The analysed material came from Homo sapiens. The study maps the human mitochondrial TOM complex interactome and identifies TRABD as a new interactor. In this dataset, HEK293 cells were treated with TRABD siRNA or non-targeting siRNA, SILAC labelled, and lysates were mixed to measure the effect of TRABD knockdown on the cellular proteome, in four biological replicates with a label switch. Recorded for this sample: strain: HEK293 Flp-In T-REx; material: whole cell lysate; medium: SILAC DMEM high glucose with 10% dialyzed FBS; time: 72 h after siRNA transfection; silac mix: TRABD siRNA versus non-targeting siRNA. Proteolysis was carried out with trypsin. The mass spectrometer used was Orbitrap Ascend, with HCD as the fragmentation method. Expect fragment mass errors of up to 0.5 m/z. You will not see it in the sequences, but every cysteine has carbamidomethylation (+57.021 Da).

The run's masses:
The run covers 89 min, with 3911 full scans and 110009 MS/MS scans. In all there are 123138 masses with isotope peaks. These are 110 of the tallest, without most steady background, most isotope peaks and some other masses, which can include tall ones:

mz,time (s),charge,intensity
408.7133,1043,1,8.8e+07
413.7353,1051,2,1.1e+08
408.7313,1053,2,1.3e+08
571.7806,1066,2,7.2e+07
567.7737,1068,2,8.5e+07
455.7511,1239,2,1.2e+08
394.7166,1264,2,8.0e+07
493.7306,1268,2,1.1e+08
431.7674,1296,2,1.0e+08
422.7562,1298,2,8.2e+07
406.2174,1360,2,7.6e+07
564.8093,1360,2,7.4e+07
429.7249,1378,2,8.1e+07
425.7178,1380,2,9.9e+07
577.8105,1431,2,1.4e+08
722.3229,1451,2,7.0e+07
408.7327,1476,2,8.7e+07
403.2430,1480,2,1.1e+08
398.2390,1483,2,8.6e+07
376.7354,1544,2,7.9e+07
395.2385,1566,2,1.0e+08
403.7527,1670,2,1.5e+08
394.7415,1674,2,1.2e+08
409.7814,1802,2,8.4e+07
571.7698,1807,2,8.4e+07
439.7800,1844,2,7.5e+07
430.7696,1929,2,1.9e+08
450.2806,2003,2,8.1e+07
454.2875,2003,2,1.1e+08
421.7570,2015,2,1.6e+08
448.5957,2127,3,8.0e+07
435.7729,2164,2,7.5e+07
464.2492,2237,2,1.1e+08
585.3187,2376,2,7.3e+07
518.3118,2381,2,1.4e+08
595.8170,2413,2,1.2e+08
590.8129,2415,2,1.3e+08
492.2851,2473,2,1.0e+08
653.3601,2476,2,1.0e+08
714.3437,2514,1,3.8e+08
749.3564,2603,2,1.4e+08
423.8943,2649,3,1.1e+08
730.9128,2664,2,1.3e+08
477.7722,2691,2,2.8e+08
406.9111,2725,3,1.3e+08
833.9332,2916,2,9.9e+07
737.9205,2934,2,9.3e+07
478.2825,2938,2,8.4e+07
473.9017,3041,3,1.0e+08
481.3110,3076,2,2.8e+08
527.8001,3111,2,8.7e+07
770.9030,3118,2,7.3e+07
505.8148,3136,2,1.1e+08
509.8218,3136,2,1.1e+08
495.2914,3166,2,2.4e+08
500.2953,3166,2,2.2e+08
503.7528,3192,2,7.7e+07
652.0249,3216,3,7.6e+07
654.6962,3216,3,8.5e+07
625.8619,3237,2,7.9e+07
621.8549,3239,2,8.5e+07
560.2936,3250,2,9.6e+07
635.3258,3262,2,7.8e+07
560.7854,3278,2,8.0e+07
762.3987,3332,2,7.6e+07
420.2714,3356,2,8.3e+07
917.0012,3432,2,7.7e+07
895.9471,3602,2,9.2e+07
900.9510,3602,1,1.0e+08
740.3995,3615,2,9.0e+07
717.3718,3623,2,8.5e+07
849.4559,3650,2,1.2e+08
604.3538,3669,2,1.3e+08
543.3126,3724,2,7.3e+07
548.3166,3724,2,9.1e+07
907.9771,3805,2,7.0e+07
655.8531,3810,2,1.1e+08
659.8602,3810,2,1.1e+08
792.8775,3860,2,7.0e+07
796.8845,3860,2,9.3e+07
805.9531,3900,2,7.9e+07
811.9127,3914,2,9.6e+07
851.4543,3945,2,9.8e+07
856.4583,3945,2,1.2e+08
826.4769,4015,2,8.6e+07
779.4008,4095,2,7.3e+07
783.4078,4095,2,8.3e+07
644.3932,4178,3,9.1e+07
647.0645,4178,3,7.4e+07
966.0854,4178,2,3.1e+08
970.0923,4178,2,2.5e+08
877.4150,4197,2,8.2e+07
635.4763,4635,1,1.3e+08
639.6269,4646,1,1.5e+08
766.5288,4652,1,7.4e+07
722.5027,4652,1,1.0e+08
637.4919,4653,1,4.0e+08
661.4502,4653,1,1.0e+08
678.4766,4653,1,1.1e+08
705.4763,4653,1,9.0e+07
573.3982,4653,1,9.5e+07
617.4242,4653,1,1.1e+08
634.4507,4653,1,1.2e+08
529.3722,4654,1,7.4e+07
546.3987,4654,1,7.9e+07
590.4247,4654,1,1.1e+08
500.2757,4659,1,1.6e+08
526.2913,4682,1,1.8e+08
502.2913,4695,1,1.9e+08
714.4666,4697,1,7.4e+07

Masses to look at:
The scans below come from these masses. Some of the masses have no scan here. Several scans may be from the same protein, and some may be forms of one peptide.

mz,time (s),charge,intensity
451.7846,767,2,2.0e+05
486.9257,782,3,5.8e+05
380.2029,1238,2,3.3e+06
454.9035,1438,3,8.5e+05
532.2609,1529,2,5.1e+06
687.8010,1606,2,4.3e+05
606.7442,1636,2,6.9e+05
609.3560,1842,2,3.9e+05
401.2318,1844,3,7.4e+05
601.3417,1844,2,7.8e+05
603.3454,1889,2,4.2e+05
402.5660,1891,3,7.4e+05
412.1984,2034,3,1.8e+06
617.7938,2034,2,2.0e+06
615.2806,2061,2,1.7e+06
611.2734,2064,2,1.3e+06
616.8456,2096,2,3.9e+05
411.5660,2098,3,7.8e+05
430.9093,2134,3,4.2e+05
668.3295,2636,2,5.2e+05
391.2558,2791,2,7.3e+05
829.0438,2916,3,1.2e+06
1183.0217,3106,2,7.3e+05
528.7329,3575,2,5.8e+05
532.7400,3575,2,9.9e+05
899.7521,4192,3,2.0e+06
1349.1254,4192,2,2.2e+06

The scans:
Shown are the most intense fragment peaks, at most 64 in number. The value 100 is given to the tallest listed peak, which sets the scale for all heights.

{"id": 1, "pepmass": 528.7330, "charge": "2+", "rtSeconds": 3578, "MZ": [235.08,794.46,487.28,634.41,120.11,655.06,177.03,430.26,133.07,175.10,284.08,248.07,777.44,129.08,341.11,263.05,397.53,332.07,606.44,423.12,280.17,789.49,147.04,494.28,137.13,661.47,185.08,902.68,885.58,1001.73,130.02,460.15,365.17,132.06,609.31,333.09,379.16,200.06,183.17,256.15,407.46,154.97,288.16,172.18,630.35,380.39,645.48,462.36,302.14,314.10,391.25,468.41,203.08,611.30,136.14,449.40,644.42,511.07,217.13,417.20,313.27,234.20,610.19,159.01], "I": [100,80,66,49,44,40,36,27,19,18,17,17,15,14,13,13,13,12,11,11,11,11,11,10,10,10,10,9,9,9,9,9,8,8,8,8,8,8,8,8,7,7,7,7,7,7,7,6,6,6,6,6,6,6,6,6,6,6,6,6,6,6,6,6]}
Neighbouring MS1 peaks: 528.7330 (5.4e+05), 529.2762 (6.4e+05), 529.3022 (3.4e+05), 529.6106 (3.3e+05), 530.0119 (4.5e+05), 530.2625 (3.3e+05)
Labelled peaks:
* 147.04 = y1 +K
* 430.26 = y3 +PW
* 487.28 = y4 +G
* 634.41 = y5 +F
* 794.46 = y6 +C
* 263.05 = b2 +DF
* 423.12 = b3 +C
* 129.08 = y1-H2O
* 777.44 = y6-NH3
* 609.31 = b5-H2O
* 235.08 = a2
* 120.11 = Imm-F
* 159.01 = Imm-W
Match: DFCFGPWK
Confidence: high, 99%

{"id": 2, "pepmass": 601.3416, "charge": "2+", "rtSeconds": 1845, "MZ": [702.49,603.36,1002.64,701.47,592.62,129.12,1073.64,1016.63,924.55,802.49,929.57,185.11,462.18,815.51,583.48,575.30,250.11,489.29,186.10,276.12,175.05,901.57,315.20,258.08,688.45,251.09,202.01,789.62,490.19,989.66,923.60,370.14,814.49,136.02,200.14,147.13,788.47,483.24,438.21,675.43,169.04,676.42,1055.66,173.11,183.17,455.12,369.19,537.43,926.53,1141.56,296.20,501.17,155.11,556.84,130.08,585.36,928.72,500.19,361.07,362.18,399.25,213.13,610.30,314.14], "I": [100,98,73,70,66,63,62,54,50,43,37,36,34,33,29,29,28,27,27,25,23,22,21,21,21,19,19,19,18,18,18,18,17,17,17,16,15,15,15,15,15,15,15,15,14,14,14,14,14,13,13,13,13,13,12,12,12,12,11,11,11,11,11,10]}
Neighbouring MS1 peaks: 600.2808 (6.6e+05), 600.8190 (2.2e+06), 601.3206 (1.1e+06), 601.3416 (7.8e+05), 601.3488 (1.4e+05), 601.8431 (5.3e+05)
Labelled peaks:
* 147.13 = y1 +K
* 276.12 = y2 +E
* 462.18 = y4 +GE
* 575.30 = y5 +L
* 688.45 = y6 +L
* 802.49 = y7 +N
* 901.57 = y8 +V
* 1002.64 = y9 +T
* 1073.64 = y10 +A
* 537.43 = y10^2
* 200.14 = b2 +KA
* 926.53 = b9
* 1055.66 = b10 +E
* 129.12 = y1-H2O
* 183.17 = b2-NH3
* 592.62 = precursor-H2O^2
Match: KATVNLLGEEK
Confidence: high, 99%

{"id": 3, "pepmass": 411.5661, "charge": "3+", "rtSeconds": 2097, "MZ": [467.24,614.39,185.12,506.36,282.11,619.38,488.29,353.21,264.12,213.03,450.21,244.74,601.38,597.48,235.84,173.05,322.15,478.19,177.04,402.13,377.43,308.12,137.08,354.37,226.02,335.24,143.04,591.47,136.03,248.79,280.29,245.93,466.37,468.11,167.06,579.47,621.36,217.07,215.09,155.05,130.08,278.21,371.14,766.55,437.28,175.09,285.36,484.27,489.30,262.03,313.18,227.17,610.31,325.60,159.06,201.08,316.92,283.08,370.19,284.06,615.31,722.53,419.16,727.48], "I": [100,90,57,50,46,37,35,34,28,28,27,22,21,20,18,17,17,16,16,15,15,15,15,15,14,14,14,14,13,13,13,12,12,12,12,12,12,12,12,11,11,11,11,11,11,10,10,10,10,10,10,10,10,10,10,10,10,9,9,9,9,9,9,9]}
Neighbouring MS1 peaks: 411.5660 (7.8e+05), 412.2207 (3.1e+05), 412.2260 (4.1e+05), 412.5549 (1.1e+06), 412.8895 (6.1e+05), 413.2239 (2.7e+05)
Labelled peaks:
* 185.12 = y1 +R[Label:13C(6)15N(4)]
* 282.11 = y2 +P
* 353.21 = y3 +A
* 467.24 = y4 +N
* 614.39 = y5 +F
* 727.48 = y6 +L
* 419.16 = b4
* 506.36 = b5 +S
* 619.38 = b6 +L
* 264.12 = y2-H2O
* 335.24 = y3-H2O
* 450.21 = y4-NH3
* 488.29 = b5-H2O
* 601.38 = b6-H2O
* 468.11 = y4 iso1
* 489.30 = b5-H2O iso1
* 615.31 = y5 iso1
Match: K[Label:13C(6)15N(2)]GPQSLFNAPR[Label:13C(6)15N(4)]
Confidence: high, 99%

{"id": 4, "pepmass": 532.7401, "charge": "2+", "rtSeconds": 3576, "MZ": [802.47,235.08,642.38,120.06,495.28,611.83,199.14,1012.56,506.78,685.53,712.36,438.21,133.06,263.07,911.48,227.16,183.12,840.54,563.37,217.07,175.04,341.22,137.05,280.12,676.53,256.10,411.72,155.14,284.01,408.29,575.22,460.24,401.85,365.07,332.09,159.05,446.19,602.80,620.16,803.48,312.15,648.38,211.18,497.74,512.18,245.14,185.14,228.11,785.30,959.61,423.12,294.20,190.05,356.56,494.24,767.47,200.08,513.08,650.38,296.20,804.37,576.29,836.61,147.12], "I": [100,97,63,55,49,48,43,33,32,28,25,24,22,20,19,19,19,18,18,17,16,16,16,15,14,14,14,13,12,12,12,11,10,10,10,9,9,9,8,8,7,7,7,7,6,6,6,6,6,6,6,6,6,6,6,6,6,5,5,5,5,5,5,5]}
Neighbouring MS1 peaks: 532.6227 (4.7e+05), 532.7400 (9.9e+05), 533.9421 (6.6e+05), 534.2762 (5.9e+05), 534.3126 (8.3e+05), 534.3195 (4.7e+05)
Against scan 1, this peptide measures about 8.01 Da heavier. Shared peaks include scan 1's b2 and b3. Moved by the same mass: that scan's y1 to 155.14, y3 to 438.21, y4 to 495.28, y5 to 642.38, y6 to 802.47.
Labelled peaks:
* 155.14 = y1 +K[Label:13C(6)15N(2)]
* 341.22 = y2 +W
* 438.21 = y3 +P
* 495.28 = y4 +G
* 642.38 = y5 +F
* 802.47 = y6 +C
* 401.85 = y6^2
* 263.07 = b2 +DF
* 423.12 = b3 +C
* 137.05 = y1-H2O
* 785.30 = y6-NH3
* 245.14 = b2-H2O
* 235.08 = a2
* 120.06 = Imm-F
* 159.05 = Imm-W
* 803.48 = y6 iso1
Match: DFCFGPWK[Label:13C(6)15N(2)]
Confidence: high, 99%

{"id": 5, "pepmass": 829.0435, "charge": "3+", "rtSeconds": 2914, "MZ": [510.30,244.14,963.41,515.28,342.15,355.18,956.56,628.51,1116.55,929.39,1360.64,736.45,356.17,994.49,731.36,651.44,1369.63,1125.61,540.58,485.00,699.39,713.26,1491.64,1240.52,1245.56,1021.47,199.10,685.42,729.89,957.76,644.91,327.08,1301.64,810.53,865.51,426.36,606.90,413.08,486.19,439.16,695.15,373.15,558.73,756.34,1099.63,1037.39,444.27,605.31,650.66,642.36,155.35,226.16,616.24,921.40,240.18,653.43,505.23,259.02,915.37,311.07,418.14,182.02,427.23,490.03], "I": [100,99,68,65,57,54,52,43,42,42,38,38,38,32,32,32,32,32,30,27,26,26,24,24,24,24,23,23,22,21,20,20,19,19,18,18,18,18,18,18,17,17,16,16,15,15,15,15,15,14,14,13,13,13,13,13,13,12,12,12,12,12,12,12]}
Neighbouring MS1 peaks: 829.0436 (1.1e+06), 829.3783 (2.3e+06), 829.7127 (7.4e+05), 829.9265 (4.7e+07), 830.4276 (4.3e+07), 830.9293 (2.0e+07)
Labelled peaks:
* 244.14 = y2 +PK
* 373.15 = y3 +E
* 444.27 = y4 +A
* 515.28 = y5 +A
* 628.51 = y6 +L
* 699.39 = y7 +A
* 956.56 = y9 +EQ
* 1116.55 = y10 +C
* 558.73 = y10^2
* 1245.56 = y11 +E
* 1360.64 = y12 +D
* 1491.64 = y13 +M
* 342.15 = b4
* 439.16 = b5 +P
* 510.30 = b6 +A
* 736.45 = b8 +PE
* 865.51 = b9 +E
* 994.49 = b10 +E
* 1125.61 = b11 +M
* 1240.52 = b12 +D
* 1369.63 = b13 +E
* 685.42 = b13^2
* 929.39 = b17^2
* 1021.47 = b19^2 +LA
* 226.16 = y2-H2O
* 355.18 = y3-H2O
* 756.34 = b14-H2O^2
* 957.76 = y9 iso1
Match: KAAAPAPEEEMDECEQALAAEPK
Confidence: high, 99%

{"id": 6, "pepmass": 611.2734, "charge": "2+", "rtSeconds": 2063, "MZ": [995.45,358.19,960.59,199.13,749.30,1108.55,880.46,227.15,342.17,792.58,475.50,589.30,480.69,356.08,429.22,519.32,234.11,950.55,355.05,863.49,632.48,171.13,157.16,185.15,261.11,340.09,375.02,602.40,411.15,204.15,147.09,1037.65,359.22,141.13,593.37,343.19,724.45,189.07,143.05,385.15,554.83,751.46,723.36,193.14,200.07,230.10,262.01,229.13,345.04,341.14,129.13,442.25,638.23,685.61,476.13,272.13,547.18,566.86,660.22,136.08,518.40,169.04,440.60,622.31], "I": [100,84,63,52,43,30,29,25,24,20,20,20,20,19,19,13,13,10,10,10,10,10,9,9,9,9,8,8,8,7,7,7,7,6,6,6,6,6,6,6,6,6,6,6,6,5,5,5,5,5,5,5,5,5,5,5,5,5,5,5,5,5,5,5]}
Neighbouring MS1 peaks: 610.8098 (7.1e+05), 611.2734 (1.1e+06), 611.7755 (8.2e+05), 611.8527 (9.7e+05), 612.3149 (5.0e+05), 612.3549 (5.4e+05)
Labelled peaks:
* 147.09 = y1 +K
* 204.15 = y2 +G
* 261.11 = y3 +G
* 358.19 = y4 +P
* 429.22 = y5 +A
* 589.30 = y6 +C
* 749.30 = y7 +C
* 375.02 = y7^2
* 880.46 = y8 +M
* 995.45 = y9 +D
* 1108.55 = y10 +L
* 554.83 = y10^2
* 227.15 = b2 +IL
* 342.17 = b3 +D
* 129.13 = y1-H2O
* 340.09 = y4-H2O
* 199.13 = a2
* 602.40 = precursor-H2O^2
* 359.22 = y4 iso1
Match: ILDMCCAPGGK
Confidence: high, 99%

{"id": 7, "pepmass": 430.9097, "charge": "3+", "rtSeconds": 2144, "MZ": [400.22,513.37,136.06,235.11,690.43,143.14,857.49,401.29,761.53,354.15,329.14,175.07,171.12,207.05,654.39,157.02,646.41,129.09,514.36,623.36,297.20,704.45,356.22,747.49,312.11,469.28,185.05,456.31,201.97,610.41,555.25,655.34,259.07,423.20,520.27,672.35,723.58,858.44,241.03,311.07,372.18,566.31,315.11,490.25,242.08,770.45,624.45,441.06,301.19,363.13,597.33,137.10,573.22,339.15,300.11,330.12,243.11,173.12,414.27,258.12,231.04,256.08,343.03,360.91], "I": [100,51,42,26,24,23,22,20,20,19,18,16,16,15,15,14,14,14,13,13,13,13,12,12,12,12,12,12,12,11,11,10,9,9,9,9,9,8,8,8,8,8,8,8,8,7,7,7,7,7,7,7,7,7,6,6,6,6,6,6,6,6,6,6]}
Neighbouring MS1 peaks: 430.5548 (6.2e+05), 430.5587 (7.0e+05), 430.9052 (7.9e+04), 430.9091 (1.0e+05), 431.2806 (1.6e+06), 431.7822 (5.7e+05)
Labelled peaks:
* 175.07 = y1 +R
* 312.11 = y2 +H
* 610.41 = y10^2
* 185.05 = b2 +AL
* 469.28 = b4 +QR
* 235.11 = b4^2
Match: ALQRWGGPLHR
Confidence: fairly high, 90%

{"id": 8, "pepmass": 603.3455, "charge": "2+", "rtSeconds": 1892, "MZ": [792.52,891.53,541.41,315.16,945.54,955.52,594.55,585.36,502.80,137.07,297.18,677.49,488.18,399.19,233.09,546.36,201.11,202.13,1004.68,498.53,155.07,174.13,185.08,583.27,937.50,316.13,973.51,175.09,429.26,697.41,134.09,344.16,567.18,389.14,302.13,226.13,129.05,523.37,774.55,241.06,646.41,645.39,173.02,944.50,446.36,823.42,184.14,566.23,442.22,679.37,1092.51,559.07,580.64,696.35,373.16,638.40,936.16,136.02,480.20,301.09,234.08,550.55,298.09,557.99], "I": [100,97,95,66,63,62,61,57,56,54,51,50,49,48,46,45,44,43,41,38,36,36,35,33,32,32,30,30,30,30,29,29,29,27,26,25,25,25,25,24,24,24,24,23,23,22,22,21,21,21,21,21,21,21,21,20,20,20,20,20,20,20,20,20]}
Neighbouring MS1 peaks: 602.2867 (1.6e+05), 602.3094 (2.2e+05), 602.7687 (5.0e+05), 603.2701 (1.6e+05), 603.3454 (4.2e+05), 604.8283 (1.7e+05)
Labelled peaks:
* 155.07 = y1 +K[Label:13C(6)15N(2)]
* 226.13 = y2 +A
* 541.41 = y5 +PFA
* 677.49 = y6 +K[Label:13C(6)15N(2)]
* 792.52 = y7 +D
* 891.53 = y8 +V
* 1004.68 = y9 +L
* 502.80 = y9^2
* 546.36 = y10^2 +S
* 315.16 = b3 +NSL
* 137.07 = y1-H2O
* 523.37 = y5-H2O
* 184.14 = b2-H2O
* 185.08 = b2-NH3
* 174.13 = a2
* 297.18 = y3 or b3-H2O
* 446.36 = y8^2 or b8-H2O^2
* 594.55 = precursor-H2O^2
Match: NSLVDK[Label:13C(6)15N(2)]PFAAK[Label:13C(6)15N(2)]
Confidence: high, 99%

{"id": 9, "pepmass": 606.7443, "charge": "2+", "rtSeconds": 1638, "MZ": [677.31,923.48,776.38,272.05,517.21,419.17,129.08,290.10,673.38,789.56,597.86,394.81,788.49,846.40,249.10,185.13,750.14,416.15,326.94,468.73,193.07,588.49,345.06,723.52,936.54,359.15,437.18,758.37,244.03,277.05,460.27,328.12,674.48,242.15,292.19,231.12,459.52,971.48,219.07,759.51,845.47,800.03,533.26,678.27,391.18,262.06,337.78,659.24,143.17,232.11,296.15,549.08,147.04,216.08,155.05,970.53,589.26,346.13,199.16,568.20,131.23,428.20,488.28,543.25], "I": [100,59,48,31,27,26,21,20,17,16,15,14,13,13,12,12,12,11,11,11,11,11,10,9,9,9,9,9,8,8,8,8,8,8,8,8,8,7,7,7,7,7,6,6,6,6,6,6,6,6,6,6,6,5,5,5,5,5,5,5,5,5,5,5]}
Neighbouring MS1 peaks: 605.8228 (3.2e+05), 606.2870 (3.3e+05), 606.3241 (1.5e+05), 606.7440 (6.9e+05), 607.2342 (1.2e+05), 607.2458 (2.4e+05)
Labelled peaks:
* 185.13 = y1 +R[Label:13C(6)15N(4)]
* 345.06 = y2 +C
* 416.15 = y3 +A
* 517.21 = y4 +T
* 677.31 = y5 +C
* 776.38 = y6 +V
* 923.48 = y7 +F
* 290.10 = b2 +EC
* 437.18 = b3 +F
* 659.24 = y5-H2O
* 758.37 = y6-H2O
* 272.05 = b2-H2O
* 419.17 = b3-H2O
* 262.06 = a2
* 597.86 = precursor-H2O^2
Match: ECFVCTACR[Label:13C(6)15N(4)]
Confidence: high, 99%

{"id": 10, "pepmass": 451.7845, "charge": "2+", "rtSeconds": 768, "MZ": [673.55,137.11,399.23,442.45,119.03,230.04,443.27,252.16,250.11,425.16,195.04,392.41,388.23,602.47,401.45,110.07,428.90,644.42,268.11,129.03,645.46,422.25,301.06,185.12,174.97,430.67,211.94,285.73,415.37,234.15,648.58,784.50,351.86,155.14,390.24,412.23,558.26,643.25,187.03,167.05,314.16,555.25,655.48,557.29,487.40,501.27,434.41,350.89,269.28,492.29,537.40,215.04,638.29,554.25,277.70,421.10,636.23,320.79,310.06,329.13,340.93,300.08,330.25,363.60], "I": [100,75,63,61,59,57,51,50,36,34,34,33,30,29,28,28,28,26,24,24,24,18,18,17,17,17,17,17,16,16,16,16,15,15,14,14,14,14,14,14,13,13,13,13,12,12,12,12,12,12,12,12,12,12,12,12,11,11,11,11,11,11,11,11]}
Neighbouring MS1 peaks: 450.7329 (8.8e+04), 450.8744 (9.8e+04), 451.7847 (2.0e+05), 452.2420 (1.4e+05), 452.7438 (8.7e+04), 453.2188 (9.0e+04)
Labelled peaks:
* 155.14 = y1 +K[Label:13C(6)15N(2)]
* 252.16 = y2 +P
* 388.23 = y3 +K[Label:13C(6)15N(2)]
* 501.27 = y4 +L
* 602.47 = y5 +T
* 673.55 = y6 +A
* 401.45 = y7^2 +Q
* 230.04 = b2 +TQ
* 301.06 = b3 +A
* 137.11 = y1-H2O
* 234.15 = y2-H2O
* 784.50 = y7-NH3
* 442.45 = precursor-H2O^2
Match: TQATLK[Label:13C(6)15N(2)]PK[Label:13C(6)15N(2)]
Confidence: high, 99%

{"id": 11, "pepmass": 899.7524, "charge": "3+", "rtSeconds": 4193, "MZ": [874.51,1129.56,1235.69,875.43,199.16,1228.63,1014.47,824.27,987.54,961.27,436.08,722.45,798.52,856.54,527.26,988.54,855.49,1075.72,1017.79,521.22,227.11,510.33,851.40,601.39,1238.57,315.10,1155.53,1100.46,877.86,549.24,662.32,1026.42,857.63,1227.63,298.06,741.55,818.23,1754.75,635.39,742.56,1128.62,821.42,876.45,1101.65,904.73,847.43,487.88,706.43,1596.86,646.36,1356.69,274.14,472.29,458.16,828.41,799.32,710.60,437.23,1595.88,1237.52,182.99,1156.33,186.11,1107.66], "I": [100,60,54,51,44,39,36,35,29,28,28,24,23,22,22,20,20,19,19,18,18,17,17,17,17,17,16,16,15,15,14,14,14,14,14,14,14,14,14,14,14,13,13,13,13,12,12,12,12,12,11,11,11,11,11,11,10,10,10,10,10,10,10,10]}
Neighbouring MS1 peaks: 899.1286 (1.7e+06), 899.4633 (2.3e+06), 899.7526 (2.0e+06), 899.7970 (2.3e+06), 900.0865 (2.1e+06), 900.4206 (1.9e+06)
Labelled peaks:
* 472.29 = y3 +TWR[Label:13C(6)15N(4)]
* 635.39 = y4 +Y
* 722.45 = y5 +S
* 851.40 = y6 +E
* 1014.47 = y7 +Y
* 1129.56 = y8 +D
* 1228.63 = y9 +V
* 1356.69 = y10 +Q
* 1754.75 = y13 +PDW
* 877.86 = y13^2
* 1026.42 = y16^2 +PLS
* 1100.46 = y17^2 +F
* 186.11 = b2 +GQ
* 315.10 = b3 +E
* 646.36 = b6 +LAF
* 856.54 = b8 +PL
* 857.63 = b8 iso1
Match: GQELAFPLSPDWQVDYESYTWR[Label:13C(6)15N(4)]
Confidence: high, 99%

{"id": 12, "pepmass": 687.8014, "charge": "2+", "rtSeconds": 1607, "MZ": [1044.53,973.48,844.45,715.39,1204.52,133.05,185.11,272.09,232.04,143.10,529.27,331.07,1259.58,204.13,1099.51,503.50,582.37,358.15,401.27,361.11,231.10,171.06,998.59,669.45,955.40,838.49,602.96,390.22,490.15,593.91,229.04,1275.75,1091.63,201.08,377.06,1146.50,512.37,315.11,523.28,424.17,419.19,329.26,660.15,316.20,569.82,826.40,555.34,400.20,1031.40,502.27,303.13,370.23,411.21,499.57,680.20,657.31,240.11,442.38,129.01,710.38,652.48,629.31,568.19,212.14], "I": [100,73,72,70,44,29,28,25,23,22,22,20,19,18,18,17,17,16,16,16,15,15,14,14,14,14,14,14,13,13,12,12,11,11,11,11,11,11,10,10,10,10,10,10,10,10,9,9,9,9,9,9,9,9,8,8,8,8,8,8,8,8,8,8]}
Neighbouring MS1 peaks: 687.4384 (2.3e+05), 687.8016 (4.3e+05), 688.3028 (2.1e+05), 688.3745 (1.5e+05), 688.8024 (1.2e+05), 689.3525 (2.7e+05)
Labelled peaks:
* 185.11 = y1 +R[Label:13C(6)15N(4)]
* 272.09 = y2 +S
* 401.27 = y3 +E
* 529.27 = y4 +Q
* 715.39 = y5 +W
* 358.15 = y5^2
* 844.45 = y6 +E
* 973.48 = y7 +E
* 1044.53 = y8 +A
* 1204.52 = y9 +C
* 602.96 = y9^2
* 171.06 = b2 +VA
* 331.07 = b3 +C
* 660.15 = b6 +AEE
* 826.40 = y6-H2O
* 955.40 = y7-H2O
* 629.31 = y10-H2O^2
* 143.10 = a2
* 303.13 = a3
Match: VACAEEWQESR[Label:13C(6)15N(4)]
Confidence: high, 99%

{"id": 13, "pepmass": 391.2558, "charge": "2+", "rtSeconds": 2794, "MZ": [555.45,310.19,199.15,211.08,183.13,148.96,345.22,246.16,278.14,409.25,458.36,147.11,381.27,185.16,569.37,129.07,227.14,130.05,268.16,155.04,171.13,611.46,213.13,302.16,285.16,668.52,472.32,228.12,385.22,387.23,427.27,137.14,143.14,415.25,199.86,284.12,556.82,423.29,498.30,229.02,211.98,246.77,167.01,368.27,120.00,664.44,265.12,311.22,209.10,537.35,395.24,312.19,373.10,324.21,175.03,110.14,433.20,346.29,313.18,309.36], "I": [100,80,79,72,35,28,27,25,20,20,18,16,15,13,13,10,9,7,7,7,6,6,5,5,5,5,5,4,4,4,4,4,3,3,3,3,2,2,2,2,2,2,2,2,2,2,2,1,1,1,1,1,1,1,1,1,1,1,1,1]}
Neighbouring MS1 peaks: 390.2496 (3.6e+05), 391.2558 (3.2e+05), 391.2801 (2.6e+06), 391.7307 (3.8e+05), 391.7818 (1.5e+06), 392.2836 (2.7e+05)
Labelled peaks:
* 155.04 = y1 +K[Label:13C(6)15N(2)]
* 302.16 = y2 +F
* 415.25 = y3 +L
* 472.32 = y4 +G
* 569.37 = y5 +P
* 668.52 = y6 +V
* 213.13 = b2 +LV
* 310.19 = b3 +P
* 137.14 = y1-H2O
* 284.12 = y2-H2O
* 185.16 = a2
Match: LVPGLFK[Label:13C(6)15N(2)]
Confidence: high, 99%

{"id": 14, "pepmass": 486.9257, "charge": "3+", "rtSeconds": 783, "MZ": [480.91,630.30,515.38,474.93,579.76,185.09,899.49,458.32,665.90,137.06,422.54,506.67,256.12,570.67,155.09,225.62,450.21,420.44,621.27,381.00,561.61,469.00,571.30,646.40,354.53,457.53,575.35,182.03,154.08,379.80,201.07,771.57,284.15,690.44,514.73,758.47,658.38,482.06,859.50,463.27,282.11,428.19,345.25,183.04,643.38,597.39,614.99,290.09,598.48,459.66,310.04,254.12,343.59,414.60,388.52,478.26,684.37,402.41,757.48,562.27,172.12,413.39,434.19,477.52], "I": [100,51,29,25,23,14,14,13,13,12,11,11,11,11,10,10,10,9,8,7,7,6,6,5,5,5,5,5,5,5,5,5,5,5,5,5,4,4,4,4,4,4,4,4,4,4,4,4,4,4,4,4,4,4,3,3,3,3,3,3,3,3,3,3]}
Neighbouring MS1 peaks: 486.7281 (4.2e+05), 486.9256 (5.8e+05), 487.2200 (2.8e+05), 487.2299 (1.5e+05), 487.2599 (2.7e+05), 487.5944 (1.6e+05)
Labelled peaks:
* 185.09 = y1 +R[Label:13C(6)15N(4)]
* 450.21 = y3 +VR[Label:13C(6)15N(4)]
* 225.62 = y3^2
* 422.54 = y6^2 +K[Label:13C(6)15N(2)]EE
* 458.32 = y7^2 +A
* 515.38 = y8^2 +N
* 579.76 = y9^2 +E
* 630.30 = y10^2 +T
* 665.90 = y11^2 +A
* 621.27 = y10-H2O^2
* 182.03 = b2-H2O
* 172.12 = a2
* 480.91 = precursor-H2O^3
Match: QATENAK[Label:13C(6)15N(2)]EEVR[Label:13C(6)15N(4)]R[Label:13C(6)15N(4)]
Confidence: high, 99%

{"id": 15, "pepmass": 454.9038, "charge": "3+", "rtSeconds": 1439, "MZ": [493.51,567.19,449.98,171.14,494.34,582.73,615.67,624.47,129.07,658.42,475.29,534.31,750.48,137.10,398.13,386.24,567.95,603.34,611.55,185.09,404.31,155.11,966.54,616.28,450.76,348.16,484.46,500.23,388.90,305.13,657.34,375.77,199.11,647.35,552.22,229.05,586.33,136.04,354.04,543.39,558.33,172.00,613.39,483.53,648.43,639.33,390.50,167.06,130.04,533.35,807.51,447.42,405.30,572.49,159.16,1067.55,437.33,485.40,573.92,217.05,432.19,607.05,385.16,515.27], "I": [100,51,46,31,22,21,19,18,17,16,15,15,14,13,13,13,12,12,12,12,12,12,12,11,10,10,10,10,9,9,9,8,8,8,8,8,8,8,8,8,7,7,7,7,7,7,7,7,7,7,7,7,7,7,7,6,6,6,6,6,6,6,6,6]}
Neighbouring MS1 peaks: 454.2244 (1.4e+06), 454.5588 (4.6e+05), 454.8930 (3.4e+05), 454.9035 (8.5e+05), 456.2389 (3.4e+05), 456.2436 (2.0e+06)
Labelled peaks:
* 155.11 = y1 +K[Label:13C(6)15N(2)]
* 385.16 = y3 +TE
* 500.23 = y4 +D
* 966.54 = y8
* 1067.55 = y9 +T
* 534.31 = y9^2
* 582.73 = y10^2 +P
* 199.11 = b2 +VV
* 137.10 = y1-H2O
* 573.92 = y10-H2O^2
* 171.14 = a2
* 375.77 = y6^2 or b7^2
* 750.48 = y6 or b7
Match: VVPTTDHIDTEK[Label:13C(6)15N(2)]
Confidence: high, 99%

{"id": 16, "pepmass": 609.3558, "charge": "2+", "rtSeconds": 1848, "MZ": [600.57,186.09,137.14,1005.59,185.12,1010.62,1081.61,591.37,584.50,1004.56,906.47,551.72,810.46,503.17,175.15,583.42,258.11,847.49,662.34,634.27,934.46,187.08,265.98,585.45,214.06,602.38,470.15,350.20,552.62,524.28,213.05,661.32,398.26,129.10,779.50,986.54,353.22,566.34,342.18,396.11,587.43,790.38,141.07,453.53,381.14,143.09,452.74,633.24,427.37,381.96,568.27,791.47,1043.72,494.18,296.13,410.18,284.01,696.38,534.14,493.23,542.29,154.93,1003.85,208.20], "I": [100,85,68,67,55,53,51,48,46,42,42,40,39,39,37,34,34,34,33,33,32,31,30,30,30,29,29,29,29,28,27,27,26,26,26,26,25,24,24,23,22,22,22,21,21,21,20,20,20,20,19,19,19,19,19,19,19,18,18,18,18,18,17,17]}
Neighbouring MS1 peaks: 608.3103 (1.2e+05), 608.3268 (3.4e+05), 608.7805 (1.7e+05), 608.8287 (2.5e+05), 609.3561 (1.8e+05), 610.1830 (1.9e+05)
Labelled peaks:
* 470.15 = y4
* 583.42 = y5 +L
* 696.38 = y6 +L
* 810.46 = y7 +N
* 1010.62 = y9 +TV
* 1081.61 = y10 +A
* 208.20 = b2 +K[Label:13C(6)15N(2)]A
* 934.46 = b9
* 137.14 = y1-H2O
* 566.34 = y5-NH3
* 600.57 = precursor-H2O^2
Match: K[Label:13C(6)15N(2)]ATVNLLGEEK[Label:13C(6)15N(2)]
Confidence: high, 99%

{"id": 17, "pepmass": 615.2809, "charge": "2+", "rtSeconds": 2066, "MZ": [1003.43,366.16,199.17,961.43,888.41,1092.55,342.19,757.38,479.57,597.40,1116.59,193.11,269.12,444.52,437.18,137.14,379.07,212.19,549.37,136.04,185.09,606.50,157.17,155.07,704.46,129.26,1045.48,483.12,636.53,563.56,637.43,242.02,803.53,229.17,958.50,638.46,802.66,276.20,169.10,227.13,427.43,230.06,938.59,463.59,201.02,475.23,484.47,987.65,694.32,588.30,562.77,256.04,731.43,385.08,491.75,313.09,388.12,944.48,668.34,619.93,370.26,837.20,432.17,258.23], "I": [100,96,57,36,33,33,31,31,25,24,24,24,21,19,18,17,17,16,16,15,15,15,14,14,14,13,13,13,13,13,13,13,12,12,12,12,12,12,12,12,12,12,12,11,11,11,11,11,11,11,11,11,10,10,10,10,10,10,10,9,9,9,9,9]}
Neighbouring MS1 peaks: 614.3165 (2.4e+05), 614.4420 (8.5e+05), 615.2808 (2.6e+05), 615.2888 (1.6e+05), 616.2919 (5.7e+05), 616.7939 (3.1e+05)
Relative to scan 6, the neutral mass is about 8.01 Da heavier. Shared peaks include scan 6's b2 and b3. Shifted by that mass: that scan's y1 to 155.07, y2 to 212.19, y3 to 269.12, y4 to 366.16, y5 to 437.18.
Labelled peaks:
* 155.07 = y1 +K[Label:13C(6)15N(2)]
* 212.19 = y2 +G
* 269.12 = y3 +G
* 366.16 = y4 +P
* 437.18 = y5 +A
* 597.40 = y6 +C
* 757.38 = y7 +C
* 888.41 = y8 +M
* 1003.43 = y9 +D
* 1116.59 = y10 +L
* 227.13 = b2 +IL
* 342.19 = b3 +D
* 961.43 = b8
* 137.14 = y1-H2O
* 199.17 = a2
* 606.50 = precursor-H2O^2
Match: ILDMCCAPGGK[Label:13C(6)15N(2)]
Confidence: high, 99%

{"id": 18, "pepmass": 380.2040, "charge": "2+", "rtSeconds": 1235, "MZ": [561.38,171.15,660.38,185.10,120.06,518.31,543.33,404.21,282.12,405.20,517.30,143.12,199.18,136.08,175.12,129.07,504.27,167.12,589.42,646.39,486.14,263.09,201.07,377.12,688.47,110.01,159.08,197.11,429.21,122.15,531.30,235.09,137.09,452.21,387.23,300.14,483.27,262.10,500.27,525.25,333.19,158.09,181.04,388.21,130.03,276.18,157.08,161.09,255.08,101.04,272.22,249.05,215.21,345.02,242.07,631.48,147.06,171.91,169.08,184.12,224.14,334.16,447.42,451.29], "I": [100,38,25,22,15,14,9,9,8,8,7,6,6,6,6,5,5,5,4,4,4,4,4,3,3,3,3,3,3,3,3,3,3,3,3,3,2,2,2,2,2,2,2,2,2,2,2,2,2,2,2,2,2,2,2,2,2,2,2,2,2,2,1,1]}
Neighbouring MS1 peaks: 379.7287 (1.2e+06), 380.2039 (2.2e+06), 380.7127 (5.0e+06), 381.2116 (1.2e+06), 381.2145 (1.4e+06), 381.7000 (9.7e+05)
Labelled peaks:
* 185.10 = y1 +R[Label:13C(6)15N(4)]
* 300.14 = y2 +D
* 504.27 = y4 +GF
* 561.38 = y5 +G
* 660.38 = y6 +V
* 199.18 = b2 +VV
* 167.12 = y1-H2O
* 282.12 = y2-H2O
* 429.21 = y3-H2O
* 543.33 = y5-H2O
* 171.15 = a2
* 120.06 = Imm-F
Match: VVGGFDR[Label:13C(6)15N(4)]
Confidence: high, 99%

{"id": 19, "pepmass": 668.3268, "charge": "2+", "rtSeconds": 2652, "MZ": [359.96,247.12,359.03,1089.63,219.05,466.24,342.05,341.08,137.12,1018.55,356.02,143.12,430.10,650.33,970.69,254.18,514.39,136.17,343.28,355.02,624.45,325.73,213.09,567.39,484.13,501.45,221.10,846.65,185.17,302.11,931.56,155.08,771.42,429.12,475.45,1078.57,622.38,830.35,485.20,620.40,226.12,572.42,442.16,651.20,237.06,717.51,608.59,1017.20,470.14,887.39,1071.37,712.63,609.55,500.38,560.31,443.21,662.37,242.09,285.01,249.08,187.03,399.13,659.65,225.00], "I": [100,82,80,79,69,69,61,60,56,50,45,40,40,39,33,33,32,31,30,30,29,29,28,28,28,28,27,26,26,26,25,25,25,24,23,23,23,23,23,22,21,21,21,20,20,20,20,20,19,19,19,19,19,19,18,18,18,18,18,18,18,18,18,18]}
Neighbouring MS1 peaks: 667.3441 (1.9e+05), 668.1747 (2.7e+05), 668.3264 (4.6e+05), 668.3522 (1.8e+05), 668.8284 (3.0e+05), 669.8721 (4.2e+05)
Labelled peaks:
* 155.08 = y1 +K[Label:13C(6)15N(2)]
* 254.18 = y2 +V
* 466.24 = y4 +PD
* 567.39 = y5 +T
* 771.42 = y7 +GF
* 931.56 = y8 +C
* 1018.55 = y9 +S
* 1089.63 = y10 +A
* 247.12 = b2 +FV
* 622.38 = b6
* 137.12 = y1-H2O
* 219.05 = a2
* 659.65 = precursor-H2O^2
Match: FVASCGFTPDVK[Label:13C(6)15N(2)]
Confidence: high, 99%

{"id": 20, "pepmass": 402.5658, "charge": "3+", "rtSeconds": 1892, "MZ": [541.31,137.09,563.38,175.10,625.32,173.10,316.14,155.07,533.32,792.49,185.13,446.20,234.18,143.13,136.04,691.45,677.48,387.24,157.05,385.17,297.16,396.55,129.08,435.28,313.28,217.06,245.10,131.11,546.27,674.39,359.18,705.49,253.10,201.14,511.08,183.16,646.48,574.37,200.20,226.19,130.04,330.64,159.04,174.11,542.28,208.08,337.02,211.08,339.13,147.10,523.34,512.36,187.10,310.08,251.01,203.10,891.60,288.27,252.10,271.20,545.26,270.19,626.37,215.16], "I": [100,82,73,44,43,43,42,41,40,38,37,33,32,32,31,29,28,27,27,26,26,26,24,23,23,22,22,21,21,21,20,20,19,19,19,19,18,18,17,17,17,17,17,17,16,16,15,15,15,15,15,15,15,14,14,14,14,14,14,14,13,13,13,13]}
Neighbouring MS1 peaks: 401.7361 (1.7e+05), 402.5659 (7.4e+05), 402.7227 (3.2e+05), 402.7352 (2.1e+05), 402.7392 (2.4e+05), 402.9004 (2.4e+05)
Same neutral mass as scan 8, in a different charge state and at about the same time. Recurring here: scan 8's y1, y2, y5, y6, y7, y8 and y10^2.
Labelled peaks:
* 155.07 = y1 +K[Label:13C(6)15N(2)]
* 226.19 = y2 +A
* 297.16 = y3 +A
* 541.31 = y5 +PF
* 271.20 = y5^2
* 677.48 = y6 +K[Label:13C(6)15N(2)]
* 339.13 = y6^2
* 792.49 = y7 +D
* 891.60 = y8 +V
* 546.27 = y10^2 +SL
* 137.09 = y1-H2O
* 446.20 = y8^2 or b8-H2O^2
* 542.28 = y5 iso1
Match: NSLVDK[Label:13C(6)15N(2)]PFAAK[Label:13C(6)15N(2)]
Confidence: high, 99%

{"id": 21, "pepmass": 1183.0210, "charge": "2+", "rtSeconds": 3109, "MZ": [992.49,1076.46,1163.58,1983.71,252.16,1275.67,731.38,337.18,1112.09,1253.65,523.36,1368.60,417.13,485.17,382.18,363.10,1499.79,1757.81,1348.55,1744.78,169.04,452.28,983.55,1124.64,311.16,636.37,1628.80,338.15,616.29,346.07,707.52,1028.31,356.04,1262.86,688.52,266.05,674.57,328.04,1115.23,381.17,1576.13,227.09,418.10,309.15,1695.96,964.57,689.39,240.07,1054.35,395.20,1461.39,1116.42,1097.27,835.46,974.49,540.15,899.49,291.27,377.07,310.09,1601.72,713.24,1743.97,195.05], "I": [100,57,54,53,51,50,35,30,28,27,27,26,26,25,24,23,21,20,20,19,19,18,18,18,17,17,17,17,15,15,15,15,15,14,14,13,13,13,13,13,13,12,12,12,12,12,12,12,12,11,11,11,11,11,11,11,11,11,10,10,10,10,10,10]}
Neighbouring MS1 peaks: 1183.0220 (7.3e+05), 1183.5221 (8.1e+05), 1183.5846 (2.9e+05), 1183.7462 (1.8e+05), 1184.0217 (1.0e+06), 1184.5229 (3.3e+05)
Labelled peaks:
* 252.16 = y2 +PK[Label:13C(6)15N(2)]
* 381.17 = y3 +E
* 452.28 = y4 +A
* 523.36 = y5 +A
* 636.37 = y6 +L
* 707.52 = y7 +A
* 835.46 = y8 +Q
* 964.57 = y9 +E
* 1124.64 = y10 +C
* 1253.65 = y11 +E
* 1368.60 = y12 +D
* 1499.79 = y13 +M
* 1628.80 = y14 +E
* 1757.81 = y15 +E
* 1983.71 = y17 +PE
* 992.49 = y17^2
* 1028.31 = y18^2 +A
* 1076.46 = y19^2 +P
* 1112.09 = y20^2 +A
* 311.16 = b4
* 382.18 = b5 +A
* 983.55 = y17-H2O^2
Match: AAAPAPEEEMDECEQALAAEPK[Label:13C(6)15N(2)]
Confidence: high, 99%

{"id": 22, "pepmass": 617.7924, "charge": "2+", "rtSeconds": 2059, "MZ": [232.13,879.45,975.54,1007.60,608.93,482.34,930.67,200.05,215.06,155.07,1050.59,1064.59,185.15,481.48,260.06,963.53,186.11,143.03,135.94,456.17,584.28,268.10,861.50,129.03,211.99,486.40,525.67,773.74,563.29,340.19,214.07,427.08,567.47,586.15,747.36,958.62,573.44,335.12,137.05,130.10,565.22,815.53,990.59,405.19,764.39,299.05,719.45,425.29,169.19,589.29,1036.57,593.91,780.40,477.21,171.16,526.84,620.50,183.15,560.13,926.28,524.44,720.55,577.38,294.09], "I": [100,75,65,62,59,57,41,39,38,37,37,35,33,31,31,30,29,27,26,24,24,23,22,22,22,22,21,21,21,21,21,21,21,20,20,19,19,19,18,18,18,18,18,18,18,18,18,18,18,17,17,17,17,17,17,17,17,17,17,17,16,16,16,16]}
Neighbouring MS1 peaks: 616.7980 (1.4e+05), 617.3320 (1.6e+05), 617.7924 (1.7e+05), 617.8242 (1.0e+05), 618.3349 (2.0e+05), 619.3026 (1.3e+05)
Labelled peaks:
* 155.07 = y1 +K[Label:13C(6)15N(2)]
* 268.10 = y2 +L
* 456.17 = y4 +GM
* 584.28 = y5 +Q
* 747.36 = y6 +Y
* 861.50 = y7 +N
* 975.54 = y8 +N
* 260.06 = b2 +CV
* 232.13 = a2
* 608.93 = precursor-H2O^2
* 135.94 = Imm-Y
Match: CVNNYQGMLK[Label:13C(6)15N(2)]
Confidence: high, 99%

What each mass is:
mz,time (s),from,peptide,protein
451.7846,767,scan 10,TQATLK[Label:13C(6)15N(2)]PK[Label:13C(6)15N(2)],NOP2
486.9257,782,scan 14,QATENAK[Label:13C(6)15N(2)]EEVR[Label:13C(6)15N(4)]R[Label:13C(6)15N(4)],EEF1G
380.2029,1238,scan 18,VVGGFDR[Label:13C(6)15N(4)],NOP2
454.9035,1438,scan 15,VVPTTDHIDTEK[Label:13C(6)15N(2)],TIPRL
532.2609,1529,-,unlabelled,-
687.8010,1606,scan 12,VACAEEWQESR[Label:13C(6)15N(4)],TIPRL
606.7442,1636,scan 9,ECFVCTACR[Label:13C(6)15N(4)],FHL2
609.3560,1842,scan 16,K[Label:13C(6)15N(2)]ATVNLLGEEK[Label:13C(6)15N(2)],REEP5
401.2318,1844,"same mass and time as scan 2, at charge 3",KATVNLLGEEK,REEP5
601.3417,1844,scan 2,KATVNLLGEEK,REEP5
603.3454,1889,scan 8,NSLVDK[Label:13C(6)15N(2)]PFAAK[Label:13C(6)15N(2)],FHL2
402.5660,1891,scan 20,NSLVDK[Label:13C(6)15N(2)]PFAAK[Label:13C(6)15N(2)],FHL2
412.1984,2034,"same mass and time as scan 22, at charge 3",CVNNYQGMLK[Label:13C(6)15N(2)],TIPRL
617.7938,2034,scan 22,CVNNYQGMLK[Label:13C(6)15N(2)],TIPRL
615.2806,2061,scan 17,ILDMCCAPGGK[Label:13C(6)15N(2)],NOP2
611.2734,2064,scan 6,ILDMCCAPGGK,NOP2
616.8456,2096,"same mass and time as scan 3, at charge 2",K[Label:13C(6)15N(2)]GPQSLFNAPR[Label:13C(6)15N(4)],NOP2
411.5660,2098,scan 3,K[Label:13C(6)15N(2)]GPQSLFNAPR[Label:13C(6)15N(4)],NOP2
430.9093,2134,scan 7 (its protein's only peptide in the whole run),ALQRWGGPLHR,EPM2A (rests on one peptide)
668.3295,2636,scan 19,FVASCGFTPDVK[Label:13C(6)15N(2)],TBL2
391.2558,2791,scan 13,LVPGLFK[Label:13C(6)15N(2)],BMI1 (or a close relative)
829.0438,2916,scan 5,KAAAPAPEEEMDECEQALAAEPK,EEF1G
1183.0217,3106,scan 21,AAAPAPEEEMDECEQALAAEPK[Label:13C(6)15N(2)],EEF1G
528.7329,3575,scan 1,DFCFGPWK,TIPRL
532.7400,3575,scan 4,DFCFGPWK[Label:13C(6)15N(2)],TIPRL
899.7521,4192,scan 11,GQELAFPLSPDWQVDYESYTWR[Label:13C(6)15N(4)],EEF1G
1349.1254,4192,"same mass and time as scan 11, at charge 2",GQELAFPLSPDWQVDYESYTWR[Label:13C(6)15N(4)],EEF1G

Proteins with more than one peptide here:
- Scans 1, 4, 12, 15 and 22: 4 peptides of TIP41-like protein (TIPRL, O75663). These scans cover residues 12-19, 75-95 and 129-140 of its 272 residues.
- Scans 3, 6, 10, 17 and 18: 4 peptides of 28S rRNA (cytosine(4447)-C(5))-methyltransferase (NOP2, P46087). These scans cover residues 92-102, 388-398, 450-456 and 736-743 of its 812 residues.
- Scans 5, 11, 14 and 21: 4 peptides of Elongation factor 1-gamma (EEF1G, P26641). These scans cover residues 126-137, 253-275 and 379-400 of its 437 residues.
- Scans 8, 9 and 20: 2 peptides of Four and a half LIM domains protein 2 (FHL2, Q14192). These scans cover residues 73-83 and 184-192 of its 279 residues.